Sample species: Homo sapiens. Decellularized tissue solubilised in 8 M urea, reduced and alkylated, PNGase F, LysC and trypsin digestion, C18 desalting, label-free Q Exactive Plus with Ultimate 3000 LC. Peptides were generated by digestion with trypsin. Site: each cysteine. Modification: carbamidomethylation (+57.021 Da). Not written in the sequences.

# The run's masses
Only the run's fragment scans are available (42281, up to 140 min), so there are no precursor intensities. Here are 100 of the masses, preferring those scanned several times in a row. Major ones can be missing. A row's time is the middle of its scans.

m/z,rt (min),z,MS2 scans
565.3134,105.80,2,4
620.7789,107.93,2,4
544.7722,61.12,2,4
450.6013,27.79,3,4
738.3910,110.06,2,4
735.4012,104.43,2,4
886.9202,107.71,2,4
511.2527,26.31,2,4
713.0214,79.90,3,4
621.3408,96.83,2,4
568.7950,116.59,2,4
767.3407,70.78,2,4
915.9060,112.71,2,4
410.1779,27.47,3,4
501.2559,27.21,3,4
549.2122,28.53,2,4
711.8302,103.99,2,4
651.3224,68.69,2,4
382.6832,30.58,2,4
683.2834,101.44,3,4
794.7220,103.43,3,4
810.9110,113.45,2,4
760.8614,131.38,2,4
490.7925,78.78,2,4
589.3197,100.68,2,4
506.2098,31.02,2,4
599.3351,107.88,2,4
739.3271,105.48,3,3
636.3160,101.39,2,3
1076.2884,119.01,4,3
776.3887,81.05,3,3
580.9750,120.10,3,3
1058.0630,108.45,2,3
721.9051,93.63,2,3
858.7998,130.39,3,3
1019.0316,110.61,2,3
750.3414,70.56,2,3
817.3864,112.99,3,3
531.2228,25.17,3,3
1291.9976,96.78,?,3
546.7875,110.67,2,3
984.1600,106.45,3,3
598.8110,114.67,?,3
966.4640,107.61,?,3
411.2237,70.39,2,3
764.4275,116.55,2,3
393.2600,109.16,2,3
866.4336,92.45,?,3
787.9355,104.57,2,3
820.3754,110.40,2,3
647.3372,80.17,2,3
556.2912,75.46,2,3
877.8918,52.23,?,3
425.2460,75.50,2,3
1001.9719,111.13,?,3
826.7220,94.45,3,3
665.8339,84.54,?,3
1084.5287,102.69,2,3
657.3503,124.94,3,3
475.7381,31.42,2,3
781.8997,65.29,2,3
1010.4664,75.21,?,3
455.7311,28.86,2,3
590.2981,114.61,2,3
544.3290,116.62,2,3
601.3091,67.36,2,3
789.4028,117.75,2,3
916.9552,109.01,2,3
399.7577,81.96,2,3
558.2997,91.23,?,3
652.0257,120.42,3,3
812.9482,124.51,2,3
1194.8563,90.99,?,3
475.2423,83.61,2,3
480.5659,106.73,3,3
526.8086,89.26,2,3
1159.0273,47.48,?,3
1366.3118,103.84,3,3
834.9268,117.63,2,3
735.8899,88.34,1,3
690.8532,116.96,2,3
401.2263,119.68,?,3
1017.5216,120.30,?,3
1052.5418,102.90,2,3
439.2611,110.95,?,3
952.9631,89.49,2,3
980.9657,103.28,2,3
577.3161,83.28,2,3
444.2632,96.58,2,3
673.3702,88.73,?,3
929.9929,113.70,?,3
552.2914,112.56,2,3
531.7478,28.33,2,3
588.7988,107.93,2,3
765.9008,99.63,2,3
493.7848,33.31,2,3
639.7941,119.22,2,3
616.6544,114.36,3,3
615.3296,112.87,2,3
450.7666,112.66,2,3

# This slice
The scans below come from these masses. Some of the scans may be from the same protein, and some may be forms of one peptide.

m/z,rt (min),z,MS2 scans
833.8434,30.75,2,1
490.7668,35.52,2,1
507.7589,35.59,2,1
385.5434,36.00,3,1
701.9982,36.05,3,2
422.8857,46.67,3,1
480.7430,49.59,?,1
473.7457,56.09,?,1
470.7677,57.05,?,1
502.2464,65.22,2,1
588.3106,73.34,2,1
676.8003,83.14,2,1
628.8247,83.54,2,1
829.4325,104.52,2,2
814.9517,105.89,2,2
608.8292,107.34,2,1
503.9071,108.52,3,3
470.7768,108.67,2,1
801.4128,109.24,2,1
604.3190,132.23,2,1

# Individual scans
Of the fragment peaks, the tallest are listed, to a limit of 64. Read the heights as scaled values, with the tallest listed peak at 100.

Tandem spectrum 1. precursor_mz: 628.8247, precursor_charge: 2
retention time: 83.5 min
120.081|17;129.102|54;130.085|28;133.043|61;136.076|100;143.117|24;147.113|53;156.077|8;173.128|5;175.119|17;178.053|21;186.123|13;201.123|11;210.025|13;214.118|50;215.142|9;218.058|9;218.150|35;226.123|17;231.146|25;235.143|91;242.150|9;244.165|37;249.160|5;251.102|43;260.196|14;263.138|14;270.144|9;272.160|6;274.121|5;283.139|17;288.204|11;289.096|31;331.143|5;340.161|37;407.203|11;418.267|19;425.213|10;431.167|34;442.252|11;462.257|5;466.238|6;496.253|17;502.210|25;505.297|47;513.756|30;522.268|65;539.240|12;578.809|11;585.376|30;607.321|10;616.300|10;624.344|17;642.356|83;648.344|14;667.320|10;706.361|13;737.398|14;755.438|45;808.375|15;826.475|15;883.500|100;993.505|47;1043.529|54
Interpreted peaks: y1-H2O+ = 129.102; y1-NH3+ = 130.085; imm. C(cam) = 133.043; y1+ = 147.113; a2+ = 186.123; y2-NH3+ = 201.123; b2+ = 214.118; internal CG = 218.058; y2+ = 218.150; internal GAI = 242.150; internal SIA = 272.160; internal LC = 274.121; internal CGA = 289.096; internal LCG = 331.143; y4+ = 418.267; internal IHSS = 425.213; b4+ = 431.167; y9++ = 442.252; b5+ = 502.210; y5+ = 505.297; y10-NH3++ = 513.756; y10++ = 522.268; y11++ = 578.809; y6-H2O+ = 624.344; y6+ = 642.356; y7+ = 755.438; y8+ = 826.475; y9+ = 883.500; y10+ = 1043.529
Suggested sequence: [Carbamyl]-GLCGAIHSSIAK
Confidence: 90%

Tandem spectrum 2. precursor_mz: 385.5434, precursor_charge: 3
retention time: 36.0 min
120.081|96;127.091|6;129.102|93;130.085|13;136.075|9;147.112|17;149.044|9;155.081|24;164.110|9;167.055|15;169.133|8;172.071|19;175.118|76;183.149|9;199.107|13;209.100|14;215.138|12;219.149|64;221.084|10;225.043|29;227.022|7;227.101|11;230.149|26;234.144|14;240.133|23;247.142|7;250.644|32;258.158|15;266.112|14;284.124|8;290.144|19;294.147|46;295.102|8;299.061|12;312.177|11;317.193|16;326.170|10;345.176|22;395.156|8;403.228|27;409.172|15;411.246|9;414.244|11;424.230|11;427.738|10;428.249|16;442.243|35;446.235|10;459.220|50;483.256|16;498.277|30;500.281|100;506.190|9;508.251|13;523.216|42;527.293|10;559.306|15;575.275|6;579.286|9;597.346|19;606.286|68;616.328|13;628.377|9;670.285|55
Interpreted peaks: y1-H2O+ = 129.102; y1-NH3+ = 130.085; y1+ = 147.112; y2+ = 234.144; b2+ = 258.158; b6-NH3++ = 290.144; y3-H2O+ = 345.176; a4+ = 414.244; b4-H2O+ = 424.230; b4+ = 442.243; y5+ = 559.306; b6-NH3+ = 579.286; y6+ = 616.328
Suggested sequence: RTPSPGPVESK
Confidence: 90%

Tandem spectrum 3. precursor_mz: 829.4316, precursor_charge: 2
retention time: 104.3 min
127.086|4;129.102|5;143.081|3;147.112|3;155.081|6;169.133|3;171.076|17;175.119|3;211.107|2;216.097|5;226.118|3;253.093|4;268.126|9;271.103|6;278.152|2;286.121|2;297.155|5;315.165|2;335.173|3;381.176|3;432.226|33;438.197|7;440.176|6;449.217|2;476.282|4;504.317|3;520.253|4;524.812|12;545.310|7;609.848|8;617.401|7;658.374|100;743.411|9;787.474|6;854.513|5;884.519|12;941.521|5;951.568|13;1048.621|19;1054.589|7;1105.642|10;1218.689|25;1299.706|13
Interpreted peaks: internal GP-CO = 127.086; y1-H2O+ = 129.102; internal P[Oxidation]G-CO = 143.081; y1+ = 147.112; internal GP = 155.081; internal P[Oxidation]G = 171.076; internal PP[Oxidation] = 211.107; internal P[Oxidation]GP = 268.126; y2+ = 278.152; internal PGM = 286.121; y3+ = 335.173; internal P[Oxidation]GPP[Oxidation] = 381.176; y4+ = 432.226; internal P[Oxidation]GPP[Oxidation]G = 438.197; b5+ = 440.176; y9++ = 476.282; internal PPPVI = 504.317; y10++ = 524.812; y5+ = 545.310; y12++ = 609.848; internal PPPVIL = 617.401; y13++ = 658.374; y15++ = 743.411; y8+ = 854.513; y9+ = 951.568; y10+ = 1048.621; y11+ = 1105.642; y12+ = 1218.689
Suggested sequence: GDP[Oxidation]GPP[Oxidation]GPPPVILPGMK
Confidence: 75%

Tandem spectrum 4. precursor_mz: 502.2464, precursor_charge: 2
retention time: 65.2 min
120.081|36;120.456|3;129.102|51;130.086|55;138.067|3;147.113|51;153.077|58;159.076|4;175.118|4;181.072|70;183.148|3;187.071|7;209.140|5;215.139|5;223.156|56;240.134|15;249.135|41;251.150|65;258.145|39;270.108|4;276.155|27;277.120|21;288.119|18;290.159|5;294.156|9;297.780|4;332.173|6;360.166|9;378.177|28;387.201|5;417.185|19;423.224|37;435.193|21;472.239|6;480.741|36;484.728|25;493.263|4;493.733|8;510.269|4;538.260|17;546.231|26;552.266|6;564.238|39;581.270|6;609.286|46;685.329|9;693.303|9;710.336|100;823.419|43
Interpreted peaks: imm. F = 120.081; y1-H2O+ = 129.102; y1-NH3+ = 130.086; y1+ = 147.113; a1+ = 153.077; internal TG = 159.076; b1+ = 181.072; internal GE = 187.071; internal LT = 215.139; y2-H2O+ = 258.145; internal TGE-H2O = 270.108; y2+ = 276.155; internal EF = 277.120; internal TGE = 288.119; b2+ = 294.156; y3+ = 423.224; parent-NH3++ = 493.733; y4+ = 552.266; b5+ = 581.270; y5+ = 609.286; y6-NH3+ = 693.303; y6+ = 710.336; y7+ = 823.419
Suggested sequence: [Carbamyl]-HLTGEFEK
Confidence: 90%

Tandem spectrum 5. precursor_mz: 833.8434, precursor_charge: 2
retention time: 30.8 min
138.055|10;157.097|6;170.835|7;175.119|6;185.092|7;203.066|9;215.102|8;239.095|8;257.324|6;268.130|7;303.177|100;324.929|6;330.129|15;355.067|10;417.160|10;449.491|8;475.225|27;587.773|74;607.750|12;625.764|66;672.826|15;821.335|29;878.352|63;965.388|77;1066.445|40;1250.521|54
Interpreted peaks: internal SP-CO = 157.097; y1+ = 175.119; internal SP = 185.092; internal DS = 203.066; b2+ = 215.102; y2+ = 303.177; b3+ = 330.129; b4+ = 417.160; y4+ = 475.225; y13++ = 625.764; y8+ = 821.335; y9+ = 878.352; y10+ = 965.388; y11+ = 1066.445; y13+ = 1250.521
Suggested sequence: VDDSPSTSGGSSDGDQR
Confidence: 99%

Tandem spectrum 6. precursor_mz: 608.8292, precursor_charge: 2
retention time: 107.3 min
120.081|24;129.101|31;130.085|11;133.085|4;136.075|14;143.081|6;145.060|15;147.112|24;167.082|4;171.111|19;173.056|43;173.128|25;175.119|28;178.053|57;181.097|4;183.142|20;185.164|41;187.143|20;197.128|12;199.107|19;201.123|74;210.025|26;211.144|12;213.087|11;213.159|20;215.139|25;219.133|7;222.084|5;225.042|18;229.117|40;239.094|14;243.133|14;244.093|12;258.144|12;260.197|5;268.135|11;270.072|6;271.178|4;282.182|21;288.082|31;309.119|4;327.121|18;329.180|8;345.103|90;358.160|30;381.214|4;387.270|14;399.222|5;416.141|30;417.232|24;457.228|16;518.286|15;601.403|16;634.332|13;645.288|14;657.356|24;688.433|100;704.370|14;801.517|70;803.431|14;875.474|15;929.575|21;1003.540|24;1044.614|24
Interpreted peaks: a1+ = 145.060; b1+ = 173.056; y1+ = 175.119; internal DGA = 244.093; b2-H2O+ = 270.072; y2-NH3+ = 271.178; b2+ = 288.082; internal GAIS = 329.180; b3+ = 345.103; y3+ = 387.270; b4+ = 416.141; y5+ = 601.403; y6+ = 688.433; y7+ = 801.517; y9+ = 929.575
Suggested sequence: [Carbamyl]-EDGAISTIVLR
Confidence: 90%

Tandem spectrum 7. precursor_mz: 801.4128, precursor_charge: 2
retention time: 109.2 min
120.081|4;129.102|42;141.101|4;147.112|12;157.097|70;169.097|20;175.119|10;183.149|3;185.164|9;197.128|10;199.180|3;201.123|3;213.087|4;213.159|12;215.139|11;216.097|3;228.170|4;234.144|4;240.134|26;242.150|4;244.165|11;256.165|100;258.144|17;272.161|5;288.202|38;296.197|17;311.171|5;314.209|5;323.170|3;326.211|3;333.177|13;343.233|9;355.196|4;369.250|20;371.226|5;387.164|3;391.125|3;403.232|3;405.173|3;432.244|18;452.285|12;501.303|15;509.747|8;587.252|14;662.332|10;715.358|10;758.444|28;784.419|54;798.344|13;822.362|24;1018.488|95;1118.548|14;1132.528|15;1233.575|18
Interpreted peaks: a1+ = 129.102; y1+ = 147.112; b1+ = 157.097; internal VL-CO = 185.164; internal PV = 197.128; internal VL = 213.159; internal LT = 215.139; internal TN = 216.097; a2+ = 228.170; b2+ = 256.165; y2-H2O+ = 258.144; internal VLT-H2O = 296.197; internal NPV = 311.171; internal VLT = 314.209; y3+ = 333.177; b3+ = 369.250; internal CTE = 391.125; y4+ = 432.244; b4-H2O+ = 452.285; y9++ = 509.747; internal PVCTE = 587.252; y6+ = 662.332; y7+ = 822.362; y9+ = 1018.488; y10+ = 1132.528; y11+ = 1233.575
Suggested sequence: [Carbamyl]-IVLTNPVCTEVGEK
Confidence: 90%

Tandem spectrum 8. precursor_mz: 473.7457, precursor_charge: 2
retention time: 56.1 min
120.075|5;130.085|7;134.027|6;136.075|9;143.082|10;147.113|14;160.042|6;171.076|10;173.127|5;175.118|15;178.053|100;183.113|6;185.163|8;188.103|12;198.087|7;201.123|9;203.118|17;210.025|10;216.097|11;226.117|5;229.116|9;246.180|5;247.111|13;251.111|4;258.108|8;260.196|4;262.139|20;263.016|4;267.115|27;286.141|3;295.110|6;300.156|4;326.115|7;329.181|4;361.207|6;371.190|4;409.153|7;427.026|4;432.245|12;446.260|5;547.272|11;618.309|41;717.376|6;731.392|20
Interpreted peaks: y1-NH3+ = 130.085; y1+ = 147.113; a2+ = 188.103; b2-H2O+ = 198.087; b2+ = 216.097; internal ADA = 258.108; y2+ = 262.139; internal DAV = 286.141; internal LAD = 300.156; b3+ = 329.181; y3+ = 361.207; internal LADA = 371.190; y4+ = 432.245; y5+ = 547.272; y6+ = 618.309; y7+ = 731.392
Suggested sequence: NTLADAVDK
Confidence: 99%

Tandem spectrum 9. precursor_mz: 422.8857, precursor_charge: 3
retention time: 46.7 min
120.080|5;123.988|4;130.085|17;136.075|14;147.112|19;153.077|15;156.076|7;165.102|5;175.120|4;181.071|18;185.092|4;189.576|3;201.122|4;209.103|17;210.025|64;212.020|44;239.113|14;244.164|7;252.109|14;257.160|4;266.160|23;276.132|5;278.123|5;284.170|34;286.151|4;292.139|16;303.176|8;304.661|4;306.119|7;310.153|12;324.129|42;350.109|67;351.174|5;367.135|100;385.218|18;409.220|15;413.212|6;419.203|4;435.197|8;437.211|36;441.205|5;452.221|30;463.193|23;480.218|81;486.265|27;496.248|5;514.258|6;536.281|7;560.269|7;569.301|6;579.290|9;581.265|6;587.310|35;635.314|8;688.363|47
Interpreted peaks: y1-NH3+ = 130.085; y1+ = 147.112; a1+ = 153.077; b1+ = 181.071; internal VT = 201.122; internal TH = 239.113; b2+ = 252.109; y2-H2O+ = 266.160; y2+ = 284.170; b3+ = 367.135; y3+ = 385.218; internal TTTH = 441.205; a4+ = 452.221; b4+ = 480.218; y4+ = 486.265; y5-H2O+ = 569.301; b5+ = 579.290; y5+ = 587.310; y6+ = 688.363
Suggested sequence: [Carbamyl]-HADIVTTTTHK
Confidence: 80%

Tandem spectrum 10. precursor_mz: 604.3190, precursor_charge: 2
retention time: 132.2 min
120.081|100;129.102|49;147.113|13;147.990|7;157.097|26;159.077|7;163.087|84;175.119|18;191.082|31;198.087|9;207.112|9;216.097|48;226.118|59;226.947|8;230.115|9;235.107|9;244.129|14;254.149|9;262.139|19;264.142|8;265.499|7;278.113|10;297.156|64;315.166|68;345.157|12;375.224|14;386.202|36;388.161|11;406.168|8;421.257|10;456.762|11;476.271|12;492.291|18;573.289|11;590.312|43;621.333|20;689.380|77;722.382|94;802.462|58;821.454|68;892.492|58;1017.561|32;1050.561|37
Interpreted peaks: imm. F = 120.081; y1-H2O+ = 129.102; y1+ = 147.113; a1+ = 163.087; b1+ = 191.082; internal SQ-H2O = 198.087; internal SQ = 216.097; y2-H2O+ = 244.129; y2+ = 262.139; b2+ = 278.113; internal VNT-H2O = 297.156; internal VNT = 315.166; y3+ = 375.224; b3-H2O+ = 388.161; b3+ = 406.168; y8-H2O++ = 456.762; y4+ = 476.271; y5-NH3+ = 573.289; y5+ = 590.312; y6+ = 689.380; y7+ = 802.462; y9+ = 1017.561
Suggested sequence: [Carbamyl]-FSQIVNTLDK
Confidence: 85%

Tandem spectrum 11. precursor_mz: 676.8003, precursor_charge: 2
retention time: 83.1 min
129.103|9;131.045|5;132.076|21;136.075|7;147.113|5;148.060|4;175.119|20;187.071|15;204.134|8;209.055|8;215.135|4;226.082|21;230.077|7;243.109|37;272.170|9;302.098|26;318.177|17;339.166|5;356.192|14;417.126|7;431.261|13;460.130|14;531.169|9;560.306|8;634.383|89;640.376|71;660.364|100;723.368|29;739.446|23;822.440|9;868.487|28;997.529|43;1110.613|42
Interpreted peaks: no ion series assigned
Suggested sequence: no reliable match

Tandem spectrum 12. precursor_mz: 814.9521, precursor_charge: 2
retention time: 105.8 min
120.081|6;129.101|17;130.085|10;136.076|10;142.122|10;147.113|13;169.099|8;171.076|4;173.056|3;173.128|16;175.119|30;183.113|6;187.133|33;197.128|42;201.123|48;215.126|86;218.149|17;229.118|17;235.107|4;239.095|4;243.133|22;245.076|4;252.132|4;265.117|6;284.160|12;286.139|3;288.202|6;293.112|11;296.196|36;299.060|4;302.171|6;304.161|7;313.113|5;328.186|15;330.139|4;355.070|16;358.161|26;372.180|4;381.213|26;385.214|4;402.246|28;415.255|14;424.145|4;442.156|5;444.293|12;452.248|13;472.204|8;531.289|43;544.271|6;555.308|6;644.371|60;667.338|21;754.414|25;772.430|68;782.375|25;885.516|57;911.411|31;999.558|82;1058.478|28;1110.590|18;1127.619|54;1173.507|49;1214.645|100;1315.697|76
Interpreted peaks: internal TV-CO = 173.128; y1+ = 175.119; internal TV-H2O = 183.113; b2-H2O+ = 197.128; internal TV = 201.123; internal LE = 243.133; internal TVT-H2O = 284.160; y2+ = 288.202; b3-H2O+ = 296.196; internal TVT = 302.171; internal SQN = 330.139; y3+ = 402.246; b4+ = 415.255; y4+ = 531.289; y9-H2O++ = 555.308; y5+ = 644.371; y6-H2O+ = 754.414; y6+ = 772.430; y7+ = 885.516; y8+ = 999.558; y9-NH3+ = 1110.590; y9+ = 1127.619; y10+ = 1214.645; y11+ = 1315.697
Suggested sequence: LTVTSQNLQLENLR
Confidence: 99%

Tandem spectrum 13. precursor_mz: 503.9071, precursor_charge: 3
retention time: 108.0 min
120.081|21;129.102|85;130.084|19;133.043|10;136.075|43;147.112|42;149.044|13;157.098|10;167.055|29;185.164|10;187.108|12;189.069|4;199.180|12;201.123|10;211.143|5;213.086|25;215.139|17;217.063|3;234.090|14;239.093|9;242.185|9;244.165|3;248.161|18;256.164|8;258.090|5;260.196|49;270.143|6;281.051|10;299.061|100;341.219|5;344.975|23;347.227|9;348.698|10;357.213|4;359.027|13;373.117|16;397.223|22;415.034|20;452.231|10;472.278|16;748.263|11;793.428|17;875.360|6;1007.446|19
Interpreted peaks: no ion series assigned
Suggested sequence: no reliable match

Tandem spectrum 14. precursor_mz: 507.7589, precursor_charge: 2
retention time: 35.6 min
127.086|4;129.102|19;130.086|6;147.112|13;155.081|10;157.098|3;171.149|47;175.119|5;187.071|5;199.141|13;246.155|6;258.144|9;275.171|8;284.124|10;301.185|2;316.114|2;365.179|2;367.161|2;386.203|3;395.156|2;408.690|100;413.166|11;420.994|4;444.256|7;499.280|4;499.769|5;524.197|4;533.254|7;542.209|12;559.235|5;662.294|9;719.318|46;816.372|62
Interpreted peaks: internal PG-CO = 127.086; y1-H2O+ = 129.102; y1-NH3+ = 130.086; y1+ = 147.112; internal PG = 155.081; a2+ = 171.149; internal GE = 187.071; b2+ = 199.141; y2-NH3+ = 258.144; y2+ = 275.171; internal PGE = 284.124; internal GEE = 316.114; y3-H2O+ = 386.203; y7++ = 408.690; internal PGEE = 413.166; y4+ = 533.254; internal PGEEE = 542.209; y5+ = 662.294; y6+ = 719.318; y7+ = 816.372
Suggested sequence: VVPGEEEQK
Confidence: 99%

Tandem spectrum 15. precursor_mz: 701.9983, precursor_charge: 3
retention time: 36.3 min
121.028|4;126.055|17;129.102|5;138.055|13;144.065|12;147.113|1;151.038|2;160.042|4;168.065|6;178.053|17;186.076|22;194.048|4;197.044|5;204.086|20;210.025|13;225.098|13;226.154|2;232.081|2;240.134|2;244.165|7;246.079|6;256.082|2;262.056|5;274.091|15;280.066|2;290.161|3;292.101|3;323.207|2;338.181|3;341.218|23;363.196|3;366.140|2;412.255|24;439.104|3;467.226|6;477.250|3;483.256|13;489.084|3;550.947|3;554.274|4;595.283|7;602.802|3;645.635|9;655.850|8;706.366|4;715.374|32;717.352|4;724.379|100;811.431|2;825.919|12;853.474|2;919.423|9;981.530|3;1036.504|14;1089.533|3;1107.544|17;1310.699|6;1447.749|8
Interpreted peaks: y1-H2O+ = 129.102; ox HexNAc fragment = 138.055; ox HexNAc fragment = 144.065; y1+ = 147.113; ox HexNAc-2H2O = 168.065; ox HexNAc-H2O = 186.076; ox HexNAc = 204.086; b2+ = 225.098; y2-H2O+ = 226.154; y2+ = 244.165; ox NeuAc-H2O = 274.091; ox NeuAc = 292.101; y3-H2O+ = 323.207; b3+ = 338.181; y3+ = 341.218; y7++ = 363.196; ox HexHexNAc = 366.140; y4+ = 412.255; b4+ = 467.226; Y0+++ = 483.256; Y1+++ = 550.947; b10++ = 554.274; b5+ = 595.283; b11++ = 602.802; y12++ = 655.850; Y0++ = 724.379; Y1++ = 825.919; y8+ = 853.474; y9+ = 981.530; b9+ = 1036.504; b10-H2O+ = 1089.533; b10+ = 1107.544; y12+ = 1310.699; Y0+ = 1447.749
Suggested sequence: HSLEQKPTDAPPK plus O-linked sugar of composition HexNAc1Hex1NeuAc1 (+656.228 Da), site not determined
Confidence: 90%

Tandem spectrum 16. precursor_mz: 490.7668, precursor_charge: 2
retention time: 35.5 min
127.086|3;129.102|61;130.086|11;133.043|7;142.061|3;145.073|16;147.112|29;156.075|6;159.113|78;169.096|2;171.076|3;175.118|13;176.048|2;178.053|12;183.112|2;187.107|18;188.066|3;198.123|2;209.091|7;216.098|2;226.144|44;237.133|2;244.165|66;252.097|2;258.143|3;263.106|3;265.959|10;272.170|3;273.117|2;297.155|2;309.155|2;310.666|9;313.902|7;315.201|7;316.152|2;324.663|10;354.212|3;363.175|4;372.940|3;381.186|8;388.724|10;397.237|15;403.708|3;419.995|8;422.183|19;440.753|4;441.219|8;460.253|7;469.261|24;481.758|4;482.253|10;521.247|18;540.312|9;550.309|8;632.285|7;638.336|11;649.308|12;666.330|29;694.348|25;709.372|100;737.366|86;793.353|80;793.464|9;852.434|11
Interpreted peaks: y1-H2O+ = 129.102; y1-NH3+ = 130.086; y1+ = 147.112; b2+ = 188.066; y2+ = 244.165; internal PQA = 297.155; y3+ = 315.201; b6-H2O++ = 324.663; y7-NH3++ = 388.724; y7++ = 397.237; y8++ = 440.753; b4+ = 441.219; parent-H2O++ = 481.758; parent-NH3++ = 482.253; b5-NH3+ = 521.247; y5+ = 540.312; internal PRPQA = 550.309; a6+ = 638.336; b6-NH3+ = 649.308; b6+ = 666.330; a7+ = 709.372; b7+ = 737.366; y7+ = 793.464
Suggested sequence: [Carbamyl]-GSPRPQAPK
Confidence: 80%

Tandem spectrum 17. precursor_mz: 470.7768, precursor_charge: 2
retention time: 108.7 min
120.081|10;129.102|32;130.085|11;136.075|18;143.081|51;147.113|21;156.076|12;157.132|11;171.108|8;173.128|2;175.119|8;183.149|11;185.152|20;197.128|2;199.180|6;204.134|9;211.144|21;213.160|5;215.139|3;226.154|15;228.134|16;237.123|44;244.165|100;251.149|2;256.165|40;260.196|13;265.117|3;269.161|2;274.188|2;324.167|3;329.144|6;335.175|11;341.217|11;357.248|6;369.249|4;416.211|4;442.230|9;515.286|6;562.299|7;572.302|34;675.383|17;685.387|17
Interpreted peaks: y1-H2O+ = 129.102; y1-NH3+ = 130.085; b1+ = 143.081; y1+ = 147.113; y2-H2O+ = 226.154; y2+ = 244.165; b2+ = 256.165; internal GVGD = 329.144; b3+ = 369.249; y4+ = 416.211; y5+ = 515.286; y6+ = 572.302; y7+ = 685.387
Suggested sequence: [Carbamyl]-VLLGVGDPK
Confidence: 90%

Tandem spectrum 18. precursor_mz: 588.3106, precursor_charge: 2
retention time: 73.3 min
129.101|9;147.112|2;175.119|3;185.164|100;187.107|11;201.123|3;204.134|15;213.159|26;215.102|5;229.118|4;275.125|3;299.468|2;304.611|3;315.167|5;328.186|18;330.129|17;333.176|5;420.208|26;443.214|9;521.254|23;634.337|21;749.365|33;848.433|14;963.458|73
Interpreted peaks: y1-H2O+ = 129.101; y1+ = 147.112; a2+ = 185.164; y2-NH3+ = 187.107; internal N[Deamidated]L-CO = 201.123; y2+ = 204.134; b2+ = 213.159; internal VD = 215.102; internal N[Deamidated]L = 229.118; y3-H2O+ = 315.167; b3+ = 328.186; internal DVN[Deamidated] = 330.129; y3+ = 333.176; y4+ = 420.208; internal DVN[Deamidated]L = 443.214; y5+ = 521.254; y6+ = 634.337; y7+ = 749.365; y8+ = 848.433; y9+ = 963.458
Suggested sequence: IVDVN[Deamidated]LTSEGK
Confidence: 99%

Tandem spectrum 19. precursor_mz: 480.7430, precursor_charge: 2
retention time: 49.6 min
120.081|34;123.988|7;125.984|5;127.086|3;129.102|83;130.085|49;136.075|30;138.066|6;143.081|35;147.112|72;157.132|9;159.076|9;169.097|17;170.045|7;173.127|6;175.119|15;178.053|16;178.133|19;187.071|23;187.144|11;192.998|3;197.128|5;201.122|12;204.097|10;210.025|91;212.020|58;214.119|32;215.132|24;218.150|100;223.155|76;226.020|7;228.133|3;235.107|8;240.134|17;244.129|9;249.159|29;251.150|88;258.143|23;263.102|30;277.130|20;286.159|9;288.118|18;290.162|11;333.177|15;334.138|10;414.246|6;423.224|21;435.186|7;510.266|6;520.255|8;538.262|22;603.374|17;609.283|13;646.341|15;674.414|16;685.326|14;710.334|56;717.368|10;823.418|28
Relative to scan 4, the neutral mass is about 43.01 Da lighter. The peaks in common include scan 4's y1+, y3+, y5+, y6+ and y7+. Moved by the same mass: scan 4's b2+ to 251.150, b5+ to 538.262.
Interpreted peaks: imm. F = 120.081; y1-H2O+ = 129.102; y1-NH3+ = 130.085; y1+ = 147.112; a2+ = 223.155; b2+ = 251.150; y2-H2O+ = 258.143; internal TGE = 288.118; internal GEF = 334.138; y3+ = 423.224; internal TGEF = 435.186; a5+ = 510.266; b5-H2O+ = 520.255; b5+ = 538.262; y5+ = 609.283; b6+ = 685.326; y6+ = 710.334; y7+ = 823.418
Suggested sequence: HLTGEFEK
Confidence: 99%

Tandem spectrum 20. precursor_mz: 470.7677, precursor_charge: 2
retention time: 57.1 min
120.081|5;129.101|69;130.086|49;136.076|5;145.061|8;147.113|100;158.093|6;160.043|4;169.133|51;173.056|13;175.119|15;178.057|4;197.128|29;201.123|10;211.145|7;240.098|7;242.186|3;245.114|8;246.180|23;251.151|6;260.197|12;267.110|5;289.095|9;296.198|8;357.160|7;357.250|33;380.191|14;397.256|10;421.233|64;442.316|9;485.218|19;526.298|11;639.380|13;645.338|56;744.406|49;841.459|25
Interpreted peaks: y1-H2O+ = 129.101; y1-NH3+ = 130.086; y1+ = 147.113; a2+ = 169.133; b2+ = 197.128; internal PL = 211.145; y2-H2O+ = 242.186; y2+ = 260.197; internal CQ = 289.095; b3+ = 296.198; internal PVC = 357.160; y3+ = 357.250; y7++ = 421.233; internal PVCQ = 485.218; y5+ = 645.338; y6+ = 744.406; y7+ = 841.459
Suggested sequence: VPVCQPLK
Confidence: 99%

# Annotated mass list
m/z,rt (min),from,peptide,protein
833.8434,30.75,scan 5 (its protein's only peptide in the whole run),VDDSPSTSGGSSDGDQR,UBE2E2 (rests on one peptide)
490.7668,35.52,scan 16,[Carbamyl]-GSPRPQAPK (uncertain),"NOLC1, if the peptide is right"
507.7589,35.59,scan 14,VVPGEEEQK,PLAT
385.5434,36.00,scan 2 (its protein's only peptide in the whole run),RTPSPGPVESK,FAM83B (rests on one peptide)
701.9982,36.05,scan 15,HSLEQKPTDAPPK + O-linked sugar of composition HexNAc1Hex1NeuAc1 (+656.228 Da) (site open),CD74
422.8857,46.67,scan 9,[Carbamyl]-HADIVTTTTHK (uncertain),"SHMT2, if the peptide is right"
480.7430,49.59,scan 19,HLTGEFEK,RAN
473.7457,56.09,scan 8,NTLADAVDK,TRRAP
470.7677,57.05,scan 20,VPVCQPLK,ZNF687
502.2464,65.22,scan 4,[Carbamyl]-HLTGEFEK,RAN
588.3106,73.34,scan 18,IVDVN[Deamidated]LTSEGK,TM9SF3
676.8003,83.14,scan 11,not assigned,-
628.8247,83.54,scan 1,[Carbamyl]-GLCGAIHSSIAK,ATP5F1C
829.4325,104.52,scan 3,GDP[Oxidation]GPP[Oxidation]GPPPVILPGMK (uncertain),"COL4A2, if the peptide is right"
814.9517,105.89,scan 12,LTVTSQNLQLENLR,CD74
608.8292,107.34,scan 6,[Carbamyl]-EDGAISTIVLR,CCT8
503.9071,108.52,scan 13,not assigned,-
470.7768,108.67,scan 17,[Carbamyl]-VLLGVGDPK,NOP56
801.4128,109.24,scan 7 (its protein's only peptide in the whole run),[Carbamyl]-IVLTNPVCTEVGEK,EIF2S3B (or a close relative) (rests on one peptide)
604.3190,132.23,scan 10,[Carbamyl]-FSQIVNTLDK,EPHB3

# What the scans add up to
- Scans 12 and 15: 2 peptides of HLA class II histocompatibility antigen gamma chain (CD74, P04233). These scans cover residues 81-94 and 196-208 of its 296 residues.